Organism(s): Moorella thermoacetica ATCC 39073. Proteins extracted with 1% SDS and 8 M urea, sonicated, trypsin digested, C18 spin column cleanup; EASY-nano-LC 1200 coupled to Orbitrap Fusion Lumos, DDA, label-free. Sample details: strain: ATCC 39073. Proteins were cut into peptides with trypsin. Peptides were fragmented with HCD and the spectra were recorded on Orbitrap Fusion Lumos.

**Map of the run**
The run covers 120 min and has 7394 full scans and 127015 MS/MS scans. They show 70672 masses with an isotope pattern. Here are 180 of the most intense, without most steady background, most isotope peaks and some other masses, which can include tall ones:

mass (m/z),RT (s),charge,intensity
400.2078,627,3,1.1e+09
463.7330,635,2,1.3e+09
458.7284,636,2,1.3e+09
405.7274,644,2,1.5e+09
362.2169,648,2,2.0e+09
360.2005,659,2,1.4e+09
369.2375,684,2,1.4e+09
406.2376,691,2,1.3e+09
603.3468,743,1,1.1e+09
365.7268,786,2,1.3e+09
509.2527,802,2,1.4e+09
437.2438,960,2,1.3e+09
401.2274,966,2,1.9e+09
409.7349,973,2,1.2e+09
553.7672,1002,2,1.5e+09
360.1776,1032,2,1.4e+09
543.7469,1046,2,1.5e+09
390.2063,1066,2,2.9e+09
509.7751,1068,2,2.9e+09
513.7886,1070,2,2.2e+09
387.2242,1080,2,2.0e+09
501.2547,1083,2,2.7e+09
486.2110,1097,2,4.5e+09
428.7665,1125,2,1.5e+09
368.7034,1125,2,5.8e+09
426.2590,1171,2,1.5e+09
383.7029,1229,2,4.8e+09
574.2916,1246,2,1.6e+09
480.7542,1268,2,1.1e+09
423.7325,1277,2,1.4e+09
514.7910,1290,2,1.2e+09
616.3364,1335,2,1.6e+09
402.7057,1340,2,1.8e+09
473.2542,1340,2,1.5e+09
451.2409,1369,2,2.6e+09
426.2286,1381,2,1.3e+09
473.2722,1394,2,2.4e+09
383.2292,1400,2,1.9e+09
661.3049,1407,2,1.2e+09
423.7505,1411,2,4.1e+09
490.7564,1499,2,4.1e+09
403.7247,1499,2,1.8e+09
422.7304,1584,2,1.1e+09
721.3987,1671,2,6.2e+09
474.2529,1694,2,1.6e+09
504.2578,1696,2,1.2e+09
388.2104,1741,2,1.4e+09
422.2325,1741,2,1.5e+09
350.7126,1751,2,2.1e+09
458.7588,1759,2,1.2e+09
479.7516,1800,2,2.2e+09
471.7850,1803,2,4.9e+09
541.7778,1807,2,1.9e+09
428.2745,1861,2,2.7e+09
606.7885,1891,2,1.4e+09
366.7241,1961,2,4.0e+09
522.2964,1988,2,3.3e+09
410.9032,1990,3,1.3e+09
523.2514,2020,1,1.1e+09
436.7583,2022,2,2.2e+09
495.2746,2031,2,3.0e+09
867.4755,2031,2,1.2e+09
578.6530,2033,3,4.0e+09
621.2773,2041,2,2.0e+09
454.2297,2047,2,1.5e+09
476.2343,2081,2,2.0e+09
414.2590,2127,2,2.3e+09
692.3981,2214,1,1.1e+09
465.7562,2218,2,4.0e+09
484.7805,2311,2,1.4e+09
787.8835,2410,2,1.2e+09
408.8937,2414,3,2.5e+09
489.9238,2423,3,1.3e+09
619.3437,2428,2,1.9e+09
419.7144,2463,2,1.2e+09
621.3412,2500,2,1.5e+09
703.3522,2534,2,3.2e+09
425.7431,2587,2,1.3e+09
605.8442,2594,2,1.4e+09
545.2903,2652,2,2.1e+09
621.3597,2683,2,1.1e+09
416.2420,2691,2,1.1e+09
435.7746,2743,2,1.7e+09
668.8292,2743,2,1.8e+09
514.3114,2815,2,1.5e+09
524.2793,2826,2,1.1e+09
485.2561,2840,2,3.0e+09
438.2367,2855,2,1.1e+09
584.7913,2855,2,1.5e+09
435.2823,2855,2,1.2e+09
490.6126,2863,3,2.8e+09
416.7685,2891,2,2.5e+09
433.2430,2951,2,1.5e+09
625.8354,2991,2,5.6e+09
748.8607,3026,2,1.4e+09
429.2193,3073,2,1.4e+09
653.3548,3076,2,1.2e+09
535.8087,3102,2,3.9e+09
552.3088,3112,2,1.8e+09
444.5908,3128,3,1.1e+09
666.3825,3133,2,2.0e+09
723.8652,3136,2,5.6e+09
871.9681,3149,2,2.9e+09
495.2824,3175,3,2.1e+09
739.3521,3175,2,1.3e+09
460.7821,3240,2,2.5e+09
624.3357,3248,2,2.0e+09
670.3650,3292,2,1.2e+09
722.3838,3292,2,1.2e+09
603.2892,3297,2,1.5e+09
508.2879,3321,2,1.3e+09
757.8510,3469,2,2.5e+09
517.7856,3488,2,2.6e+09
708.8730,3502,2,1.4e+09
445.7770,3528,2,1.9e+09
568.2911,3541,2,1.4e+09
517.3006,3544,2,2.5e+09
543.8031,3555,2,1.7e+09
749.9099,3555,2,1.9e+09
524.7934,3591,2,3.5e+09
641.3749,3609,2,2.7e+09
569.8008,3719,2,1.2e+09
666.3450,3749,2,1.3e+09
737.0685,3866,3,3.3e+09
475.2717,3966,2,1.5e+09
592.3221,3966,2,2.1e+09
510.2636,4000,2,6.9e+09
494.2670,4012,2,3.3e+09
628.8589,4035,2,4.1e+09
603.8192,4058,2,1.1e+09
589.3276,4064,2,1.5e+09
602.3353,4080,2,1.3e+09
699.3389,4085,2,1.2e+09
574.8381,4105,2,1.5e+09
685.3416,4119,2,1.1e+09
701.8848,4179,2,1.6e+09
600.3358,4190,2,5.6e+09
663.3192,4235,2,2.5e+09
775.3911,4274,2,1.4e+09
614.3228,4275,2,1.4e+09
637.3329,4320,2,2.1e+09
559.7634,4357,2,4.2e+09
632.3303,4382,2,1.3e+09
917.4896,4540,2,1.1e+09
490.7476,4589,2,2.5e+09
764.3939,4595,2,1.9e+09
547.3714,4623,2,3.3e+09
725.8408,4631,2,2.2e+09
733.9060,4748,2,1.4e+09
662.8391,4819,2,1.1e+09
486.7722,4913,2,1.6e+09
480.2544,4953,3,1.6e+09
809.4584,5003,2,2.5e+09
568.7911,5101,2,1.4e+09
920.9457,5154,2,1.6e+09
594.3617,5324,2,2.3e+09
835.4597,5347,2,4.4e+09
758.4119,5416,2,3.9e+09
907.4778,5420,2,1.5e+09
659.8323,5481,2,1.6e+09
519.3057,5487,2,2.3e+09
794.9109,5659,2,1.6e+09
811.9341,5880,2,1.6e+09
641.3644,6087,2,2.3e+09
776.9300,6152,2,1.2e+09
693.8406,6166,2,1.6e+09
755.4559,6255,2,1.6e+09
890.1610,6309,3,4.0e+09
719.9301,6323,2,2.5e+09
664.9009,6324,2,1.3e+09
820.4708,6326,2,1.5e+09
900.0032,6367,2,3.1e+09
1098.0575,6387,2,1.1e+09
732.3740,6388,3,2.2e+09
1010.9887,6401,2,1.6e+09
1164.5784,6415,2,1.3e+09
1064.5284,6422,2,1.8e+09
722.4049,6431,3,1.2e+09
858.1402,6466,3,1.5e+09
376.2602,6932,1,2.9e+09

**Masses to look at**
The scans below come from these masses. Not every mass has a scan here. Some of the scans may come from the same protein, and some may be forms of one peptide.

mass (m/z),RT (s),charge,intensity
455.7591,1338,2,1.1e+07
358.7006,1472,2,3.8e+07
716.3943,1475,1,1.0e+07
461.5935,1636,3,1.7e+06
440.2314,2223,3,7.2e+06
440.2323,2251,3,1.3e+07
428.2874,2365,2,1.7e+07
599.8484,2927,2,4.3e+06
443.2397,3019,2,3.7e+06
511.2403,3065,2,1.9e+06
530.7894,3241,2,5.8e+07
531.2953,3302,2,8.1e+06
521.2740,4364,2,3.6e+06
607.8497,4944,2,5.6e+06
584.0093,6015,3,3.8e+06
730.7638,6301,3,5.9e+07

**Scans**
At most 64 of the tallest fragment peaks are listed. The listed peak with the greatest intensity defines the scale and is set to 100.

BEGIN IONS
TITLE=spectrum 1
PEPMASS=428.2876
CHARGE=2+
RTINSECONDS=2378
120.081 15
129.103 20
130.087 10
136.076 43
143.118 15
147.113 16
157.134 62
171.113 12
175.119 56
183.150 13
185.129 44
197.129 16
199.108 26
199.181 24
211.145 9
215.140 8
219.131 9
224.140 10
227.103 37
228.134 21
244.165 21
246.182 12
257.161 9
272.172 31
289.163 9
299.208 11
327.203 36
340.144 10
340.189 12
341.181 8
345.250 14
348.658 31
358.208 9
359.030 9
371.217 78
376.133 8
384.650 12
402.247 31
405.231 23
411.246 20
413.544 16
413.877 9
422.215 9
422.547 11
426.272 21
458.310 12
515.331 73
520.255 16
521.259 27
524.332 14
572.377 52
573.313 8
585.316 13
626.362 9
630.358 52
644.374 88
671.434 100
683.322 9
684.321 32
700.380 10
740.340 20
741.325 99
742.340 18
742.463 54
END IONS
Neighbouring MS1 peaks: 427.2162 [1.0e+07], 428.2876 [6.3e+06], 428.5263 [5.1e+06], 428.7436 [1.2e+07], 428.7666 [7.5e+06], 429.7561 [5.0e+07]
Candidate sequences:
1) LAVGAVVVK - very high
From: CMP/dCMP deaminase, zinc-binding protein (Moth_2389, Q2RFW8)
Fragment ions: 157.134 = a(2) | 572.377 = y(6) | 185.129 = b(2) | 129.103 = y(1)-H2O | 147.113 = y(1) | 345.250 = y(3) | 246.182 = y(2) | 130.087 = y(1)-NH3
Likely also present: LPEIINR (2+), giving 175.119 = y(1) | 211.145 = b(2) | 289.163 = y(2) | 340.189 = b(3) | 402.247 = y(3) | 515.331 = y(4) | 644.374 = y(5)

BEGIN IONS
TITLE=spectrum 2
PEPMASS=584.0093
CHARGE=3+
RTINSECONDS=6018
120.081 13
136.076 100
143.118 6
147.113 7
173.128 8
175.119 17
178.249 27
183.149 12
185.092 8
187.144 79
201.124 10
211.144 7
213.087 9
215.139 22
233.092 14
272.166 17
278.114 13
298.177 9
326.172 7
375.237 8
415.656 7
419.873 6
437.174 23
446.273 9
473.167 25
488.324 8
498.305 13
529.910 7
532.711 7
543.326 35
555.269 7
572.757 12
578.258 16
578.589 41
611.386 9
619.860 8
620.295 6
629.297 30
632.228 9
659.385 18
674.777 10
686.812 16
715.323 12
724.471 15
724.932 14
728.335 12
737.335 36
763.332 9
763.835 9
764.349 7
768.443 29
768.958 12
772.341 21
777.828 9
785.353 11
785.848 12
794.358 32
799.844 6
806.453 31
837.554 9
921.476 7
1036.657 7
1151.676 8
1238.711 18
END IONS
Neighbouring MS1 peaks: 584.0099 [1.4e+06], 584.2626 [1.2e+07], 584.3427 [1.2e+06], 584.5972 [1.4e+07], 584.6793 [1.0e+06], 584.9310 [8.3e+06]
Candidate sequences:
1) TISPLSDAQILLHTLK - very high
From: Undecaprenyl-phosphate galactosephosphotransferase (Moth_0669, Q2RKP5)
Fragment ions: 187.144 = a(2) | 768.443 = y(14)++ | 215.139 = b(2) | 1238.711 = y(11) | 724.471 = y(6) | 724.932 = y(13)++ | 498.305 = y(4) | 611.386 = y(5) | 837.554 = y(7) | 298.177 = internal ISP | 1151.676 = y(10) | 619.860 = y(11)++ | 147.113 = y(1) | 1036.657 = y(9)

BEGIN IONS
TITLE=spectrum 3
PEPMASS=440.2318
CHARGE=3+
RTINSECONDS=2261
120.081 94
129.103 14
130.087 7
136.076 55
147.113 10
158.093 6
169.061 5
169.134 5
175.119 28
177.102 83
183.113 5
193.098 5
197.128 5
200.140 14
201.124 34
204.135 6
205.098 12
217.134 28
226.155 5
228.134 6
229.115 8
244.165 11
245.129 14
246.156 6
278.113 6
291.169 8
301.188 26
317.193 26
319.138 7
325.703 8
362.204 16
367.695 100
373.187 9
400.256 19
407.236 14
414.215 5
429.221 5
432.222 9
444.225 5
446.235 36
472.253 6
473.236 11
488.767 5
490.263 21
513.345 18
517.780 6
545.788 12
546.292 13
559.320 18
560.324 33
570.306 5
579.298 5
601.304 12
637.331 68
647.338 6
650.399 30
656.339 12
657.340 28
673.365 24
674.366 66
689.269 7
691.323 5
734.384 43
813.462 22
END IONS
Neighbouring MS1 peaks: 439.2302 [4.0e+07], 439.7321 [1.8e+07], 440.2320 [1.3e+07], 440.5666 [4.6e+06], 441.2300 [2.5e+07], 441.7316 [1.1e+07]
Candidate sequences:
1) VEGGYYHLVGPK - very high
From: UPF0251 protein Moth_1655 (Moth_1655, Q2RHY2)
Fragment ions: 136.076 = immonium Y | 201.124 = a(2) | 650.399 = y(6) | 317.193 = y(6)-NH3++ | 301.188 = y(3) | 813.462 = y(7) | 400.256 = y(4) | 513.345 = y(5) | 129.103 = y(1)-H2O | 407.236 = y(7)++ | 546.292 = y(10)++ isotope | 545.788 = y(10)++ | 601.304 = y(11)-H2O++ | 244.165 = y(2) | 147.113 = y(1) | 325.703 = y(6)++ | 130.087 = y(1)-NH3 | 278.113 = internal GGY | 488.767 = y(8)++ | 226.155 = y(2)-H2O | 414.215 = internal YHL
Likely also present: GFNLEAAR (2+), giving 175.119 = y(1) | 205.098 = b(2) | 246.156 = y(2) | 319.138 = b(3) | 432.222 = b(4) | 446.235 = y(4) | 559.320 = y(5) | 673.365 = y(6)

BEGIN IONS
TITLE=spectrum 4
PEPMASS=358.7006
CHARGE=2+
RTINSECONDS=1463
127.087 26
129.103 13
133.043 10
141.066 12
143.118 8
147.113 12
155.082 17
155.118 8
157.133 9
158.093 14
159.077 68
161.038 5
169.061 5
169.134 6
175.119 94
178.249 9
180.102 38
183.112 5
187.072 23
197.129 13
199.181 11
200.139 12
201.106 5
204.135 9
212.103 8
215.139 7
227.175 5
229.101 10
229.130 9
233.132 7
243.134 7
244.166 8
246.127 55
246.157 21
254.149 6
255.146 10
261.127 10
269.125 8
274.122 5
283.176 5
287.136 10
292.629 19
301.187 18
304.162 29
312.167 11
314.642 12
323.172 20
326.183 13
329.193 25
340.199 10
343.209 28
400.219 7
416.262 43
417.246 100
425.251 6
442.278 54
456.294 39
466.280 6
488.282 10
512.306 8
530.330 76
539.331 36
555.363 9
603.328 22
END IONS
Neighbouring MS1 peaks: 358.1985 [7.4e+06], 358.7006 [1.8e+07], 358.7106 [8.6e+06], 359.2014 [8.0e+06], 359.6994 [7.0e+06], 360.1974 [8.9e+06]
Candidate sequences:
1) DALVNGK - high
From: UPF0251 protein Moth_1655 (Moth_1655, Q2RHY2)
Fragment ions: 417.246 = y(4) | 530.330 = y(5) | 159.077 = a(2) | 187.072 = b(2) | 301.187 = y(6)++ | 129.103 = y(1)-H2O | 147.113 = y(1) | 204.135 = y(2) | 400.219 = y(4)-NH3 | 169.061 = b(2)-H2O

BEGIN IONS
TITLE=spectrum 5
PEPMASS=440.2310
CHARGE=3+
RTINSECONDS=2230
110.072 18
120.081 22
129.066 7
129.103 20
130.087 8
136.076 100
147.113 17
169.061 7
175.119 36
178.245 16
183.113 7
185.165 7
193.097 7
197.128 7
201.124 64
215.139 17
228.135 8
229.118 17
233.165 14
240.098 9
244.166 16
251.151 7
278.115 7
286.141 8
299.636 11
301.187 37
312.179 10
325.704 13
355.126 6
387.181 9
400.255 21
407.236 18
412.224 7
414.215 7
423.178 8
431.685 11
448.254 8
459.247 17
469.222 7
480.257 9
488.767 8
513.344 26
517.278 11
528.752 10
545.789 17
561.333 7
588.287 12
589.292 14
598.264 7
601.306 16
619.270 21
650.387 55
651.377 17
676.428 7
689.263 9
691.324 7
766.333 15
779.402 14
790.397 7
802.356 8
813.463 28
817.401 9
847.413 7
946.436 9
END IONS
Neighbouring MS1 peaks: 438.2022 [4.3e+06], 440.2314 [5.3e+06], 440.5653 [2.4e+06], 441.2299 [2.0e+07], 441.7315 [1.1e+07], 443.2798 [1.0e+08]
The same precursor as scan 3. Recurring here: scan 3's y(3), y(4), y(5), y(6)++, y(7), y(7)++, y(8)++ and y(10)++.
Candidate sequences:
1) VEGGYYHLVGPK - very high
From: UPF0251 protein Moth_1655 (Moth_1655, Q2RHY2)
Fragment ions: 136.076 = immonium Y | 201.124 = a(2) | 301.187 = y(3) | 813.463 = y(7) | 513.344 = y(5) | 400.255 = y(4) | 129.103 = y(1)-H2O | 110.072 = immonium H | 407.236 = y(7)++ | 545.789 = y(10)++ | 229.118 = b(2) | 147.113 = y(1) | 601.306 = y(11)-H2O++ | 244.166 = y(2) | 325.704 = y(6)++ | 517.278 = y(9)++ | 480.257 = y(8)-NH3++ | 130.087 = y(1)-NH3 | 488.767 = y(8)++ | 286.141 = b(3) | 414.215 = internal YHL | 251.151 = internal HL | 278.115 = internal GGY

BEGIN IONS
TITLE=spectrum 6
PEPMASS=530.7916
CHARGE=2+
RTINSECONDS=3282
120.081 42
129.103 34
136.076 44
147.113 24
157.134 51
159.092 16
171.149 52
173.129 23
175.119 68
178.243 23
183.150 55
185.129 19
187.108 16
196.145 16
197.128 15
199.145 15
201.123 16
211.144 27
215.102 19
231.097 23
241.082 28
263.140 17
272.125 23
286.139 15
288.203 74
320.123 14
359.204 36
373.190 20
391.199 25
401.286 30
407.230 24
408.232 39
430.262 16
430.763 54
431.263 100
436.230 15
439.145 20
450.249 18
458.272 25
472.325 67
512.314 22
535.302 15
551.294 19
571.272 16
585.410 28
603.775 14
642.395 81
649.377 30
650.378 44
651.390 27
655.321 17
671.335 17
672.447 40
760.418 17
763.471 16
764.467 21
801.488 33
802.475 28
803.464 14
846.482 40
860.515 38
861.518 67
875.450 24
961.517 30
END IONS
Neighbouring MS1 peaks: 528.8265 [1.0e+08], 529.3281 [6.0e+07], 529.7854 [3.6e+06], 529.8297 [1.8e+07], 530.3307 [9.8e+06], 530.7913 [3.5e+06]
Candidate sequences:
1) VDGFIAVPSR - very high
From: Undecaprenyl-phosphate galactosephosphotransferase (Moth_0669, Q2RKP5)
Fragment ions: 642.395 = y(6) | 175.119 = y(1) | 120.081 = immonium F | 846.482 = y(8) | 359.204 = y(3) | 961.517 = y(9) | 458.272 = y(4) | 272.125 = b(3) | 215.102 = b(2) | 187.108 = a(2)
Likely also present: EEESLAILR (2+), giving 288.203 = y(2) | 401.286 = y(3) | 472.325 = y(4) | 585.410 = y(5) | 801.488 = y(7)

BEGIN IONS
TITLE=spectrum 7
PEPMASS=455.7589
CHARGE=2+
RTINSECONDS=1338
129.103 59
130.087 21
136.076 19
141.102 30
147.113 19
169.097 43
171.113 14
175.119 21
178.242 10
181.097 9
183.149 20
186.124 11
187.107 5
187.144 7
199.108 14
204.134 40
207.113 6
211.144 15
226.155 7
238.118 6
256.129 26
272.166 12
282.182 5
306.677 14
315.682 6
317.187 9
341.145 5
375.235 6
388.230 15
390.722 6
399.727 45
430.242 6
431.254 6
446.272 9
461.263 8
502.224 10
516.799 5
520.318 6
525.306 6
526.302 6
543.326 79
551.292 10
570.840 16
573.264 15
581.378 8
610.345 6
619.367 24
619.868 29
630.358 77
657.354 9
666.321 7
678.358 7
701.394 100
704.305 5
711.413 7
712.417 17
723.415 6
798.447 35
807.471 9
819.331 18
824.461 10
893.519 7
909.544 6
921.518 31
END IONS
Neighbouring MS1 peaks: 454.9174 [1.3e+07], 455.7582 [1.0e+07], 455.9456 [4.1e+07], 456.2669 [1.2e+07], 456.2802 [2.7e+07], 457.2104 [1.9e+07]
Candidate sequences:
1) NIPEPRGK - low
From: HicB-like antitoxin of toxin-antitoxin system domain-containing protein (Maut_00254, A0A1D7X766, Neomoorella thermoacetica), if the peptide is right
Fragment ions: 129.103 = y(1)-H2O | 204.134 = y(2) | 130.087 = y(1)-NH3 | 147.113 = y(1) | 186.124 = y(2)-H2O | 551.292 = b(5) | 187.107 = y(2)-NH3
Likely also present: LPASPATVR (2+), giving 175.119 = y(1) | 211.144 = b(2) | 282.182 = b(3) | 375.235 = y(3) | 446.272 = y(4) | 543.326 = y(5) | 630.358 = y(6) | 701.394 = y(7) | 798.447 = y(8)

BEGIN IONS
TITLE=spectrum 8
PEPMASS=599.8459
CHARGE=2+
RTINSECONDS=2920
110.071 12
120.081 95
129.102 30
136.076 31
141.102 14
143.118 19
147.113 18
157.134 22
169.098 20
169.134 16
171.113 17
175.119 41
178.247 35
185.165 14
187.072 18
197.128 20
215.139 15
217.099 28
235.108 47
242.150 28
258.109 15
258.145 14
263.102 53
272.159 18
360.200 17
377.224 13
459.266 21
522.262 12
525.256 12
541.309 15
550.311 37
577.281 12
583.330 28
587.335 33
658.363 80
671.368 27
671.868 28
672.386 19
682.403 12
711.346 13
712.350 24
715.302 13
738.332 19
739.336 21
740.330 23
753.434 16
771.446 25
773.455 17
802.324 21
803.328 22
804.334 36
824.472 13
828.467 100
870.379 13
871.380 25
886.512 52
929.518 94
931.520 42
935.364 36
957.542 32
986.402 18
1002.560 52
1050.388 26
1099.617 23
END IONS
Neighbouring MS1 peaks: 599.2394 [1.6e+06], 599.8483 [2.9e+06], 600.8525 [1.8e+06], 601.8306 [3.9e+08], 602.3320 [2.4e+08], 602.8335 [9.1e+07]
Candidate sequences:
1) VGITGLAQVQGR - high
From: Undecaprenyl-phosphate galactosephosphotransferase (Moth_0669, Q2RKP5)
Fragment ions: 828.467 = y(8) | 929.518 = y(9) | 658.363 = y(6) | 175.119 = y(1) | 550.311 = y(11)++ | 587.335 = y(5) | 129.102 = a(2) | 242.150 = internal GLA | 771.446 = y(7) | 1099.617 = y(11) | 459.266 = y(4) | 272.159 = internal GIT | 360.200 = y(3) | 541.309 = y(11)-H2O++

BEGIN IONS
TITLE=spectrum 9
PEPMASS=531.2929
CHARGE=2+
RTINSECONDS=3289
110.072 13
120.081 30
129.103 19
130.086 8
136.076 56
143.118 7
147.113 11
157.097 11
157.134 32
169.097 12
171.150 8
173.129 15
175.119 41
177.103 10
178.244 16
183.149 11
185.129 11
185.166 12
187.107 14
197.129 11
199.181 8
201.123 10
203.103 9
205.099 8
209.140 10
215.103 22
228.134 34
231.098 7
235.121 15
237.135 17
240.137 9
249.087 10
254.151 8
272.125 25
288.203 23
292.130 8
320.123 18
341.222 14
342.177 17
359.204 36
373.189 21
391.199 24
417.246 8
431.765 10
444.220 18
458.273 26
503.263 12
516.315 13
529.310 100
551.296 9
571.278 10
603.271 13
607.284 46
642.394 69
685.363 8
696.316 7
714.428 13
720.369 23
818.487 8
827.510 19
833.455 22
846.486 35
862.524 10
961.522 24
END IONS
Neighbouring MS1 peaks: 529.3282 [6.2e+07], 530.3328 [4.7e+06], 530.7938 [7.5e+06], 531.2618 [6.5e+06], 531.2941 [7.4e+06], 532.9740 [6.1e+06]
Candidate sequences:
1) VDGFIAVPSR as its M+1 isotope - very high
From: Undecaprenyl-phosphate galactosephosphotransferase (Moth_0669, Q2RKP5)
Fragment ions: 529.310 = y(5) | 642.394 = y(6) | 175.119 = y(1) | 359.204 = y(3) | 846.486 = y(8) | 120.081 = immonium F | 458.273 = y(4) | 272.125 = b(3) | 215.103 = b(2) | 320.123 = internal DGF | 342.177 = y(3)-NH3 | 187.107 = a(2)

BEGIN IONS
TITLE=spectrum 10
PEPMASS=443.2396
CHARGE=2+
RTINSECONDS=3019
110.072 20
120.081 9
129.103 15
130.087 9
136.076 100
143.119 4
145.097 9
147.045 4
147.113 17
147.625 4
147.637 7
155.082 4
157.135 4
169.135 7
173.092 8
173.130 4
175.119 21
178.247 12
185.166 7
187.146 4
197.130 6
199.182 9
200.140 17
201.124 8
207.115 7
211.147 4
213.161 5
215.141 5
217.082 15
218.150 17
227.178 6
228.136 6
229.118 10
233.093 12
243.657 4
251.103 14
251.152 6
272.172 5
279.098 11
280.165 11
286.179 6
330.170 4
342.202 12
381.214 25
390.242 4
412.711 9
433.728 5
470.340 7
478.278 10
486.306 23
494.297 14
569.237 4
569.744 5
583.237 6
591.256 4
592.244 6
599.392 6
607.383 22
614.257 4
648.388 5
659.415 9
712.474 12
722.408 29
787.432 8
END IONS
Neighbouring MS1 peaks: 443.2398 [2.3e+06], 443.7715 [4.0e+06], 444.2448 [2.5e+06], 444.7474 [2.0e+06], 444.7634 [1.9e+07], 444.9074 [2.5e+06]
Candidate sequences:
1) YDLLYAK - very high
From: Undecaprenyl-phosphate galactosephosphotransferase (Moth_0669, Q2RKP5)
Fragment ions: 136.076 = immonium Y | 722.408 = y(6) | 381.214 = y(3) | 607.383 = y(5) | 218.150 = y(2) | 200.140 = y(2)-H2O | 147.113 = y(1) | 129.103 = y(1)-H2O | 494.297 = y(4) | 251.103 = a(2) | 342.202 = internal DLL | 279.098 = b(2) | 130.087 = y(1)-NH3 | 201.124 = y(2)-NH3 | 390.242 = internal LLY

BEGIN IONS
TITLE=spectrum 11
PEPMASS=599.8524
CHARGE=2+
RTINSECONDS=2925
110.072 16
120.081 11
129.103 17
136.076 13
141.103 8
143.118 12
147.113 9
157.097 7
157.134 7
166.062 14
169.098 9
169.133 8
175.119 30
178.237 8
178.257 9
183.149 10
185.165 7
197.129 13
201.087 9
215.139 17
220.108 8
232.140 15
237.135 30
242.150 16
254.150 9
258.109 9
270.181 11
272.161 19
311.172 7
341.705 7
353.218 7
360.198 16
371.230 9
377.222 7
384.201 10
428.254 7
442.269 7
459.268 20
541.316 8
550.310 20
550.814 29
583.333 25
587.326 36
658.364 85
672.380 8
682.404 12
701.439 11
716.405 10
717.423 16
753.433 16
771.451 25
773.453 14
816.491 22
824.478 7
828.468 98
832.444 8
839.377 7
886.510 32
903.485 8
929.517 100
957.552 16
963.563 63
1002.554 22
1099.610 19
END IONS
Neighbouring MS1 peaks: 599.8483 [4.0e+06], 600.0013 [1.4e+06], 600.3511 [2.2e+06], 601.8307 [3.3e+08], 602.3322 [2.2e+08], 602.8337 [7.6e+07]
Same precursor as scan 8 and at about the same time. The peaks in common include that scan's y(4), y(5), y(6), y(7), y(8), y(9), y(11) and y(11)++.
Candidate sequences:
1) VGITGLAQVQGR - very high
From: Undecaprenyl-phosphate galactosephosphotransferase (Moth_0669, Q2RKP5)
Fragment ions: 929.517 = y(9) | 828.468 = y(8) | 658.364 = y(6) | 587.326 = y(5) | 175.119 = y(1) | 771.451 = y(7) | 550.310 = y(11)++ | 459.268 = y(4) | 272.161 = internal GIT | 1099.610 = y(11) | 215.139 = internal IT | 129.103 = a(2) | 360.198 = y(3) | 242.150 = internal GLA | 232.140 = y(2) | 197.129 = internal IT-H2O | 270.181 = b(3) | 254.150 = internal GIT-H2O | 371.230 = b(4) | 541.316 = y(11)-H2O++ | 157.097 = b(2) | 428.254 = b(5) | 353.218 = b(4)-H2O
Likely also present: VHFVLNTLTR (2+), giving 237.135 = b(2) | 384.201 = b(3) | 717.423 = y(6) | 816.491 = y(7) | 963.563 = y(8)

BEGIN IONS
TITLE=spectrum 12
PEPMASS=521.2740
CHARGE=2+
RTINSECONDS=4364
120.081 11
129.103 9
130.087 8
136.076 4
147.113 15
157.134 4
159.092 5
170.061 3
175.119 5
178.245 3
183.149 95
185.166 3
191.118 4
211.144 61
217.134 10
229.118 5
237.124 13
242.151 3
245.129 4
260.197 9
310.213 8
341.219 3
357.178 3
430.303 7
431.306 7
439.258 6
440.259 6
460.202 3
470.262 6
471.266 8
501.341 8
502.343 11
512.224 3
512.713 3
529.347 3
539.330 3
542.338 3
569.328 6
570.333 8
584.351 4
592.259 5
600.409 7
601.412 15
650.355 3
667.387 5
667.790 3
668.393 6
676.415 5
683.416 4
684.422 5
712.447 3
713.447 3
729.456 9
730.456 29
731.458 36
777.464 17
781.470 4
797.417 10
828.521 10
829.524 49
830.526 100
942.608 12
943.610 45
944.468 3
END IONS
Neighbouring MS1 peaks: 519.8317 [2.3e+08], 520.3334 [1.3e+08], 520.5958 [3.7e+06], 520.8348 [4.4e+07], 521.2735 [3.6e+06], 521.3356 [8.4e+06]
Candidate sequences: unknown

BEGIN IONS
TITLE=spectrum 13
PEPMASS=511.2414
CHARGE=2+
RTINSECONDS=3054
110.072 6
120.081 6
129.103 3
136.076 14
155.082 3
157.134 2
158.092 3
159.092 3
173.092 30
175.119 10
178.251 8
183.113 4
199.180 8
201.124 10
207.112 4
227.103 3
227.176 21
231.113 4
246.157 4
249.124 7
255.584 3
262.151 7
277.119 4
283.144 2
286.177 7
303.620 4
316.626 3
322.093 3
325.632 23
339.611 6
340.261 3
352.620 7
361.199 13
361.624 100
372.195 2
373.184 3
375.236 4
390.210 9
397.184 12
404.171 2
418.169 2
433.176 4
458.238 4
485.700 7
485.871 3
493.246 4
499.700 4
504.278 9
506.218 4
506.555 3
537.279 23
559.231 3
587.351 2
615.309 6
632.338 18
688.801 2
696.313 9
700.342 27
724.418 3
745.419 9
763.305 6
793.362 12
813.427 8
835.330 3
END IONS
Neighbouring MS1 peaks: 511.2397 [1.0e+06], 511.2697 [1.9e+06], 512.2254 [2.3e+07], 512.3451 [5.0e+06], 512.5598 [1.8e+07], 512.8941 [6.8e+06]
Candidate sequences:
1) EVPGYDWR - high
From: Undecaprenyl-phosphate galactosephosphotransferase (Moth_0669, Q2RKP5)
Fragment ions: 136.076 = immonium Y | 361.199 = y(2) | 397.184 = y(6)++ | 793.362 = y(6) | 201.124 = a(2) | 175.119 = y(1) | 696.313 = y(5) | 158.092 = y(1)-NH3 | 159.092 = immonium W
Likely also present: EFIQELSR (2+), giving 262.151 = y(2) | 277.119 = b(2) | 375.236 = y(3) | 504.278 = y(4) | 632.338 = y(5) | 745.419 = y(6)

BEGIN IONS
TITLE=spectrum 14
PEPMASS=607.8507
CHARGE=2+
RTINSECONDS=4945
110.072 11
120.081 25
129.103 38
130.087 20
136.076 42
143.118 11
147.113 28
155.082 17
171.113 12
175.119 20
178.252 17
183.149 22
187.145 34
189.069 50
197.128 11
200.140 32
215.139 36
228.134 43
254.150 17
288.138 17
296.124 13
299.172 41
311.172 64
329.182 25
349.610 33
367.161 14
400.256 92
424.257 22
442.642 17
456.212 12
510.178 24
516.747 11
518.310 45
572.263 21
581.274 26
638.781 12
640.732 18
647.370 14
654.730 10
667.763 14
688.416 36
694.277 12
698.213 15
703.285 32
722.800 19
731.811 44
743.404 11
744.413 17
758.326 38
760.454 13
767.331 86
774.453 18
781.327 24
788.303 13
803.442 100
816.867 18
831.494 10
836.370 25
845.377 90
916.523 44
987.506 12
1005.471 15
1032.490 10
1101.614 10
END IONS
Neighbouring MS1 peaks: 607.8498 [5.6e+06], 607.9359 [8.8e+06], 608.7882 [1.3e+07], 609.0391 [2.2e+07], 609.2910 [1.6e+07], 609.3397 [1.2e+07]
Candidate sequences:
1) LGQLDGIPVFR - low
2) LGQIDGIPVFR - low
From: Undecaprenyl-phosphate galactosephosphotransferase (Moth_0669, Q2RKP5)
Fragment ions, taking the likeliest candidate: 803.442 = y(7) | 518.310 = y(4) | 916.523 = y(8) | 299.172 = b(3) | 688.416 = y(6) | 120.081 = immonium F | 175.119 = y(1) | 171.113 = b(2) | 143.118 = a(2) | 1101.614 = y(10)

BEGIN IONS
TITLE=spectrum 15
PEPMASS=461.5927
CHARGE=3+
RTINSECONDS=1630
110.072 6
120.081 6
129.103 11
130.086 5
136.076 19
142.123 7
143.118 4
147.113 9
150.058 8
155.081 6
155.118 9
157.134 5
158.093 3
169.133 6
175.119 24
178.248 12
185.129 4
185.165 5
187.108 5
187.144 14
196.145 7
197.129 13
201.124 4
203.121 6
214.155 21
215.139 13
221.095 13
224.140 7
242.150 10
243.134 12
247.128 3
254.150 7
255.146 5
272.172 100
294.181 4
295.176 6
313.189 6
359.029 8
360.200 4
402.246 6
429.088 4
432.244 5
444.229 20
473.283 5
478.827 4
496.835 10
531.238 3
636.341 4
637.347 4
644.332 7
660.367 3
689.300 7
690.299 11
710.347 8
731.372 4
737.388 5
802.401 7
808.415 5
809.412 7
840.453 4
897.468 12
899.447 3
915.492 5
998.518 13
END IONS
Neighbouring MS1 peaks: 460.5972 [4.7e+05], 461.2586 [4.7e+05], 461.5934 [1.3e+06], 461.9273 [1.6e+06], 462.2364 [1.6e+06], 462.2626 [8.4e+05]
Candidate sequences:
1) ITGPVLATDKDPR - high
From: Undecaprenyl-phosphate galactosephosphotransferase (Moth_0669, Q2RKP5)
Fragment ions: 272.172 = y(2) | 175.119 = y(1) | 187.144 = a(2) | 197.129 = b(2)-H2O | 215.139 = b(2) | 802.401 = y(7) | 254.150 = b(3)-H2O | 255.146 = y(2)-NH3 | 915.492 = y(8) | 731.372 = y(6) | 158.093 = y(1)-NH3

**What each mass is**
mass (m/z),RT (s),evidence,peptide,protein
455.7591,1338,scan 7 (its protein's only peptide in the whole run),NIPEPRGK (only a guess),"HicB-like antitoxin of toxin-antitoxin system domain-containing protein (A0A1D7X766), if the peptide is right (rests on one peptide)"
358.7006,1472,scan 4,DALVNGK,Moth_1655
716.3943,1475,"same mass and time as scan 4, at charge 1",DALVNGK,Moth_1655
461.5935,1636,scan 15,ITGPVLATDKDPR,Undecaprenyl-phosphate galactosephosphotransferase (Q2RKP5)
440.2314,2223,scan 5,VEGGYYHLVGPK,Moth_1655
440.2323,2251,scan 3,VEGGYYHLVGPK,Moth_1655
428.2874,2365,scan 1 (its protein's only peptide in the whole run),LAVGAVVVK,"CMP/dCMP deaminase, zinc-binding protein (Q2RFW8) (rests on one peptide)"
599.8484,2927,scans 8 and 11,VGITGLAQVQGR,Undecaprenyl-phosphate galactosephosphotransferase (Q2RKP5)
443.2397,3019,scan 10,YDLLYAK,Undecaprenyl-phosphate galactosephosphotransferase (Q2RKP5)
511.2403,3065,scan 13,EVPGYDWR,Undecaprenyl-phosphate galactosephosphotransferase (Q2RKP5)
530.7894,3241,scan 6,VDGFIAVPSR,Undecaprenyl-phosphate galactosephosphotransferase (Q2RKP5)
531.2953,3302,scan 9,VDGFIAVPSR as its M+1 isotope,Undecaprenyl-phosphate galactosephosphotransferase (Q2RKP5)
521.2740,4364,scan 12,unknown,-
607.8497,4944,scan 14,LGQLDGIPVFR (I or L uncertain),Undecaprenyl-phosphate galactosephosphotransferase (Q2RKP5)
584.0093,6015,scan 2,TISPLSDAQILLHTLK,Undecaprenyl-phosphate galactosephosphotransferase (Q2RKP5)
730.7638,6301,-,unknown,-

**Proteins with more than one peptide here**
- Scans 2, 6, 8, 9, 10, 11, 13, 14 and 15: 7 peptides of Undecaprenyl-phosphate galactosephosphotransferase (Moth_0669, Q2RKP5). These scans cover residues 238-258, 325-337, 383-390, 395-406 and 417-439 of its 448 residues.
- Scans 3, 4 and 5: 2 peptides of UPF0251 protein Moth_1655 (Moth_1655, Q2RHY2). These scans cover residues 79-85 and 89-100 of its 149 residues.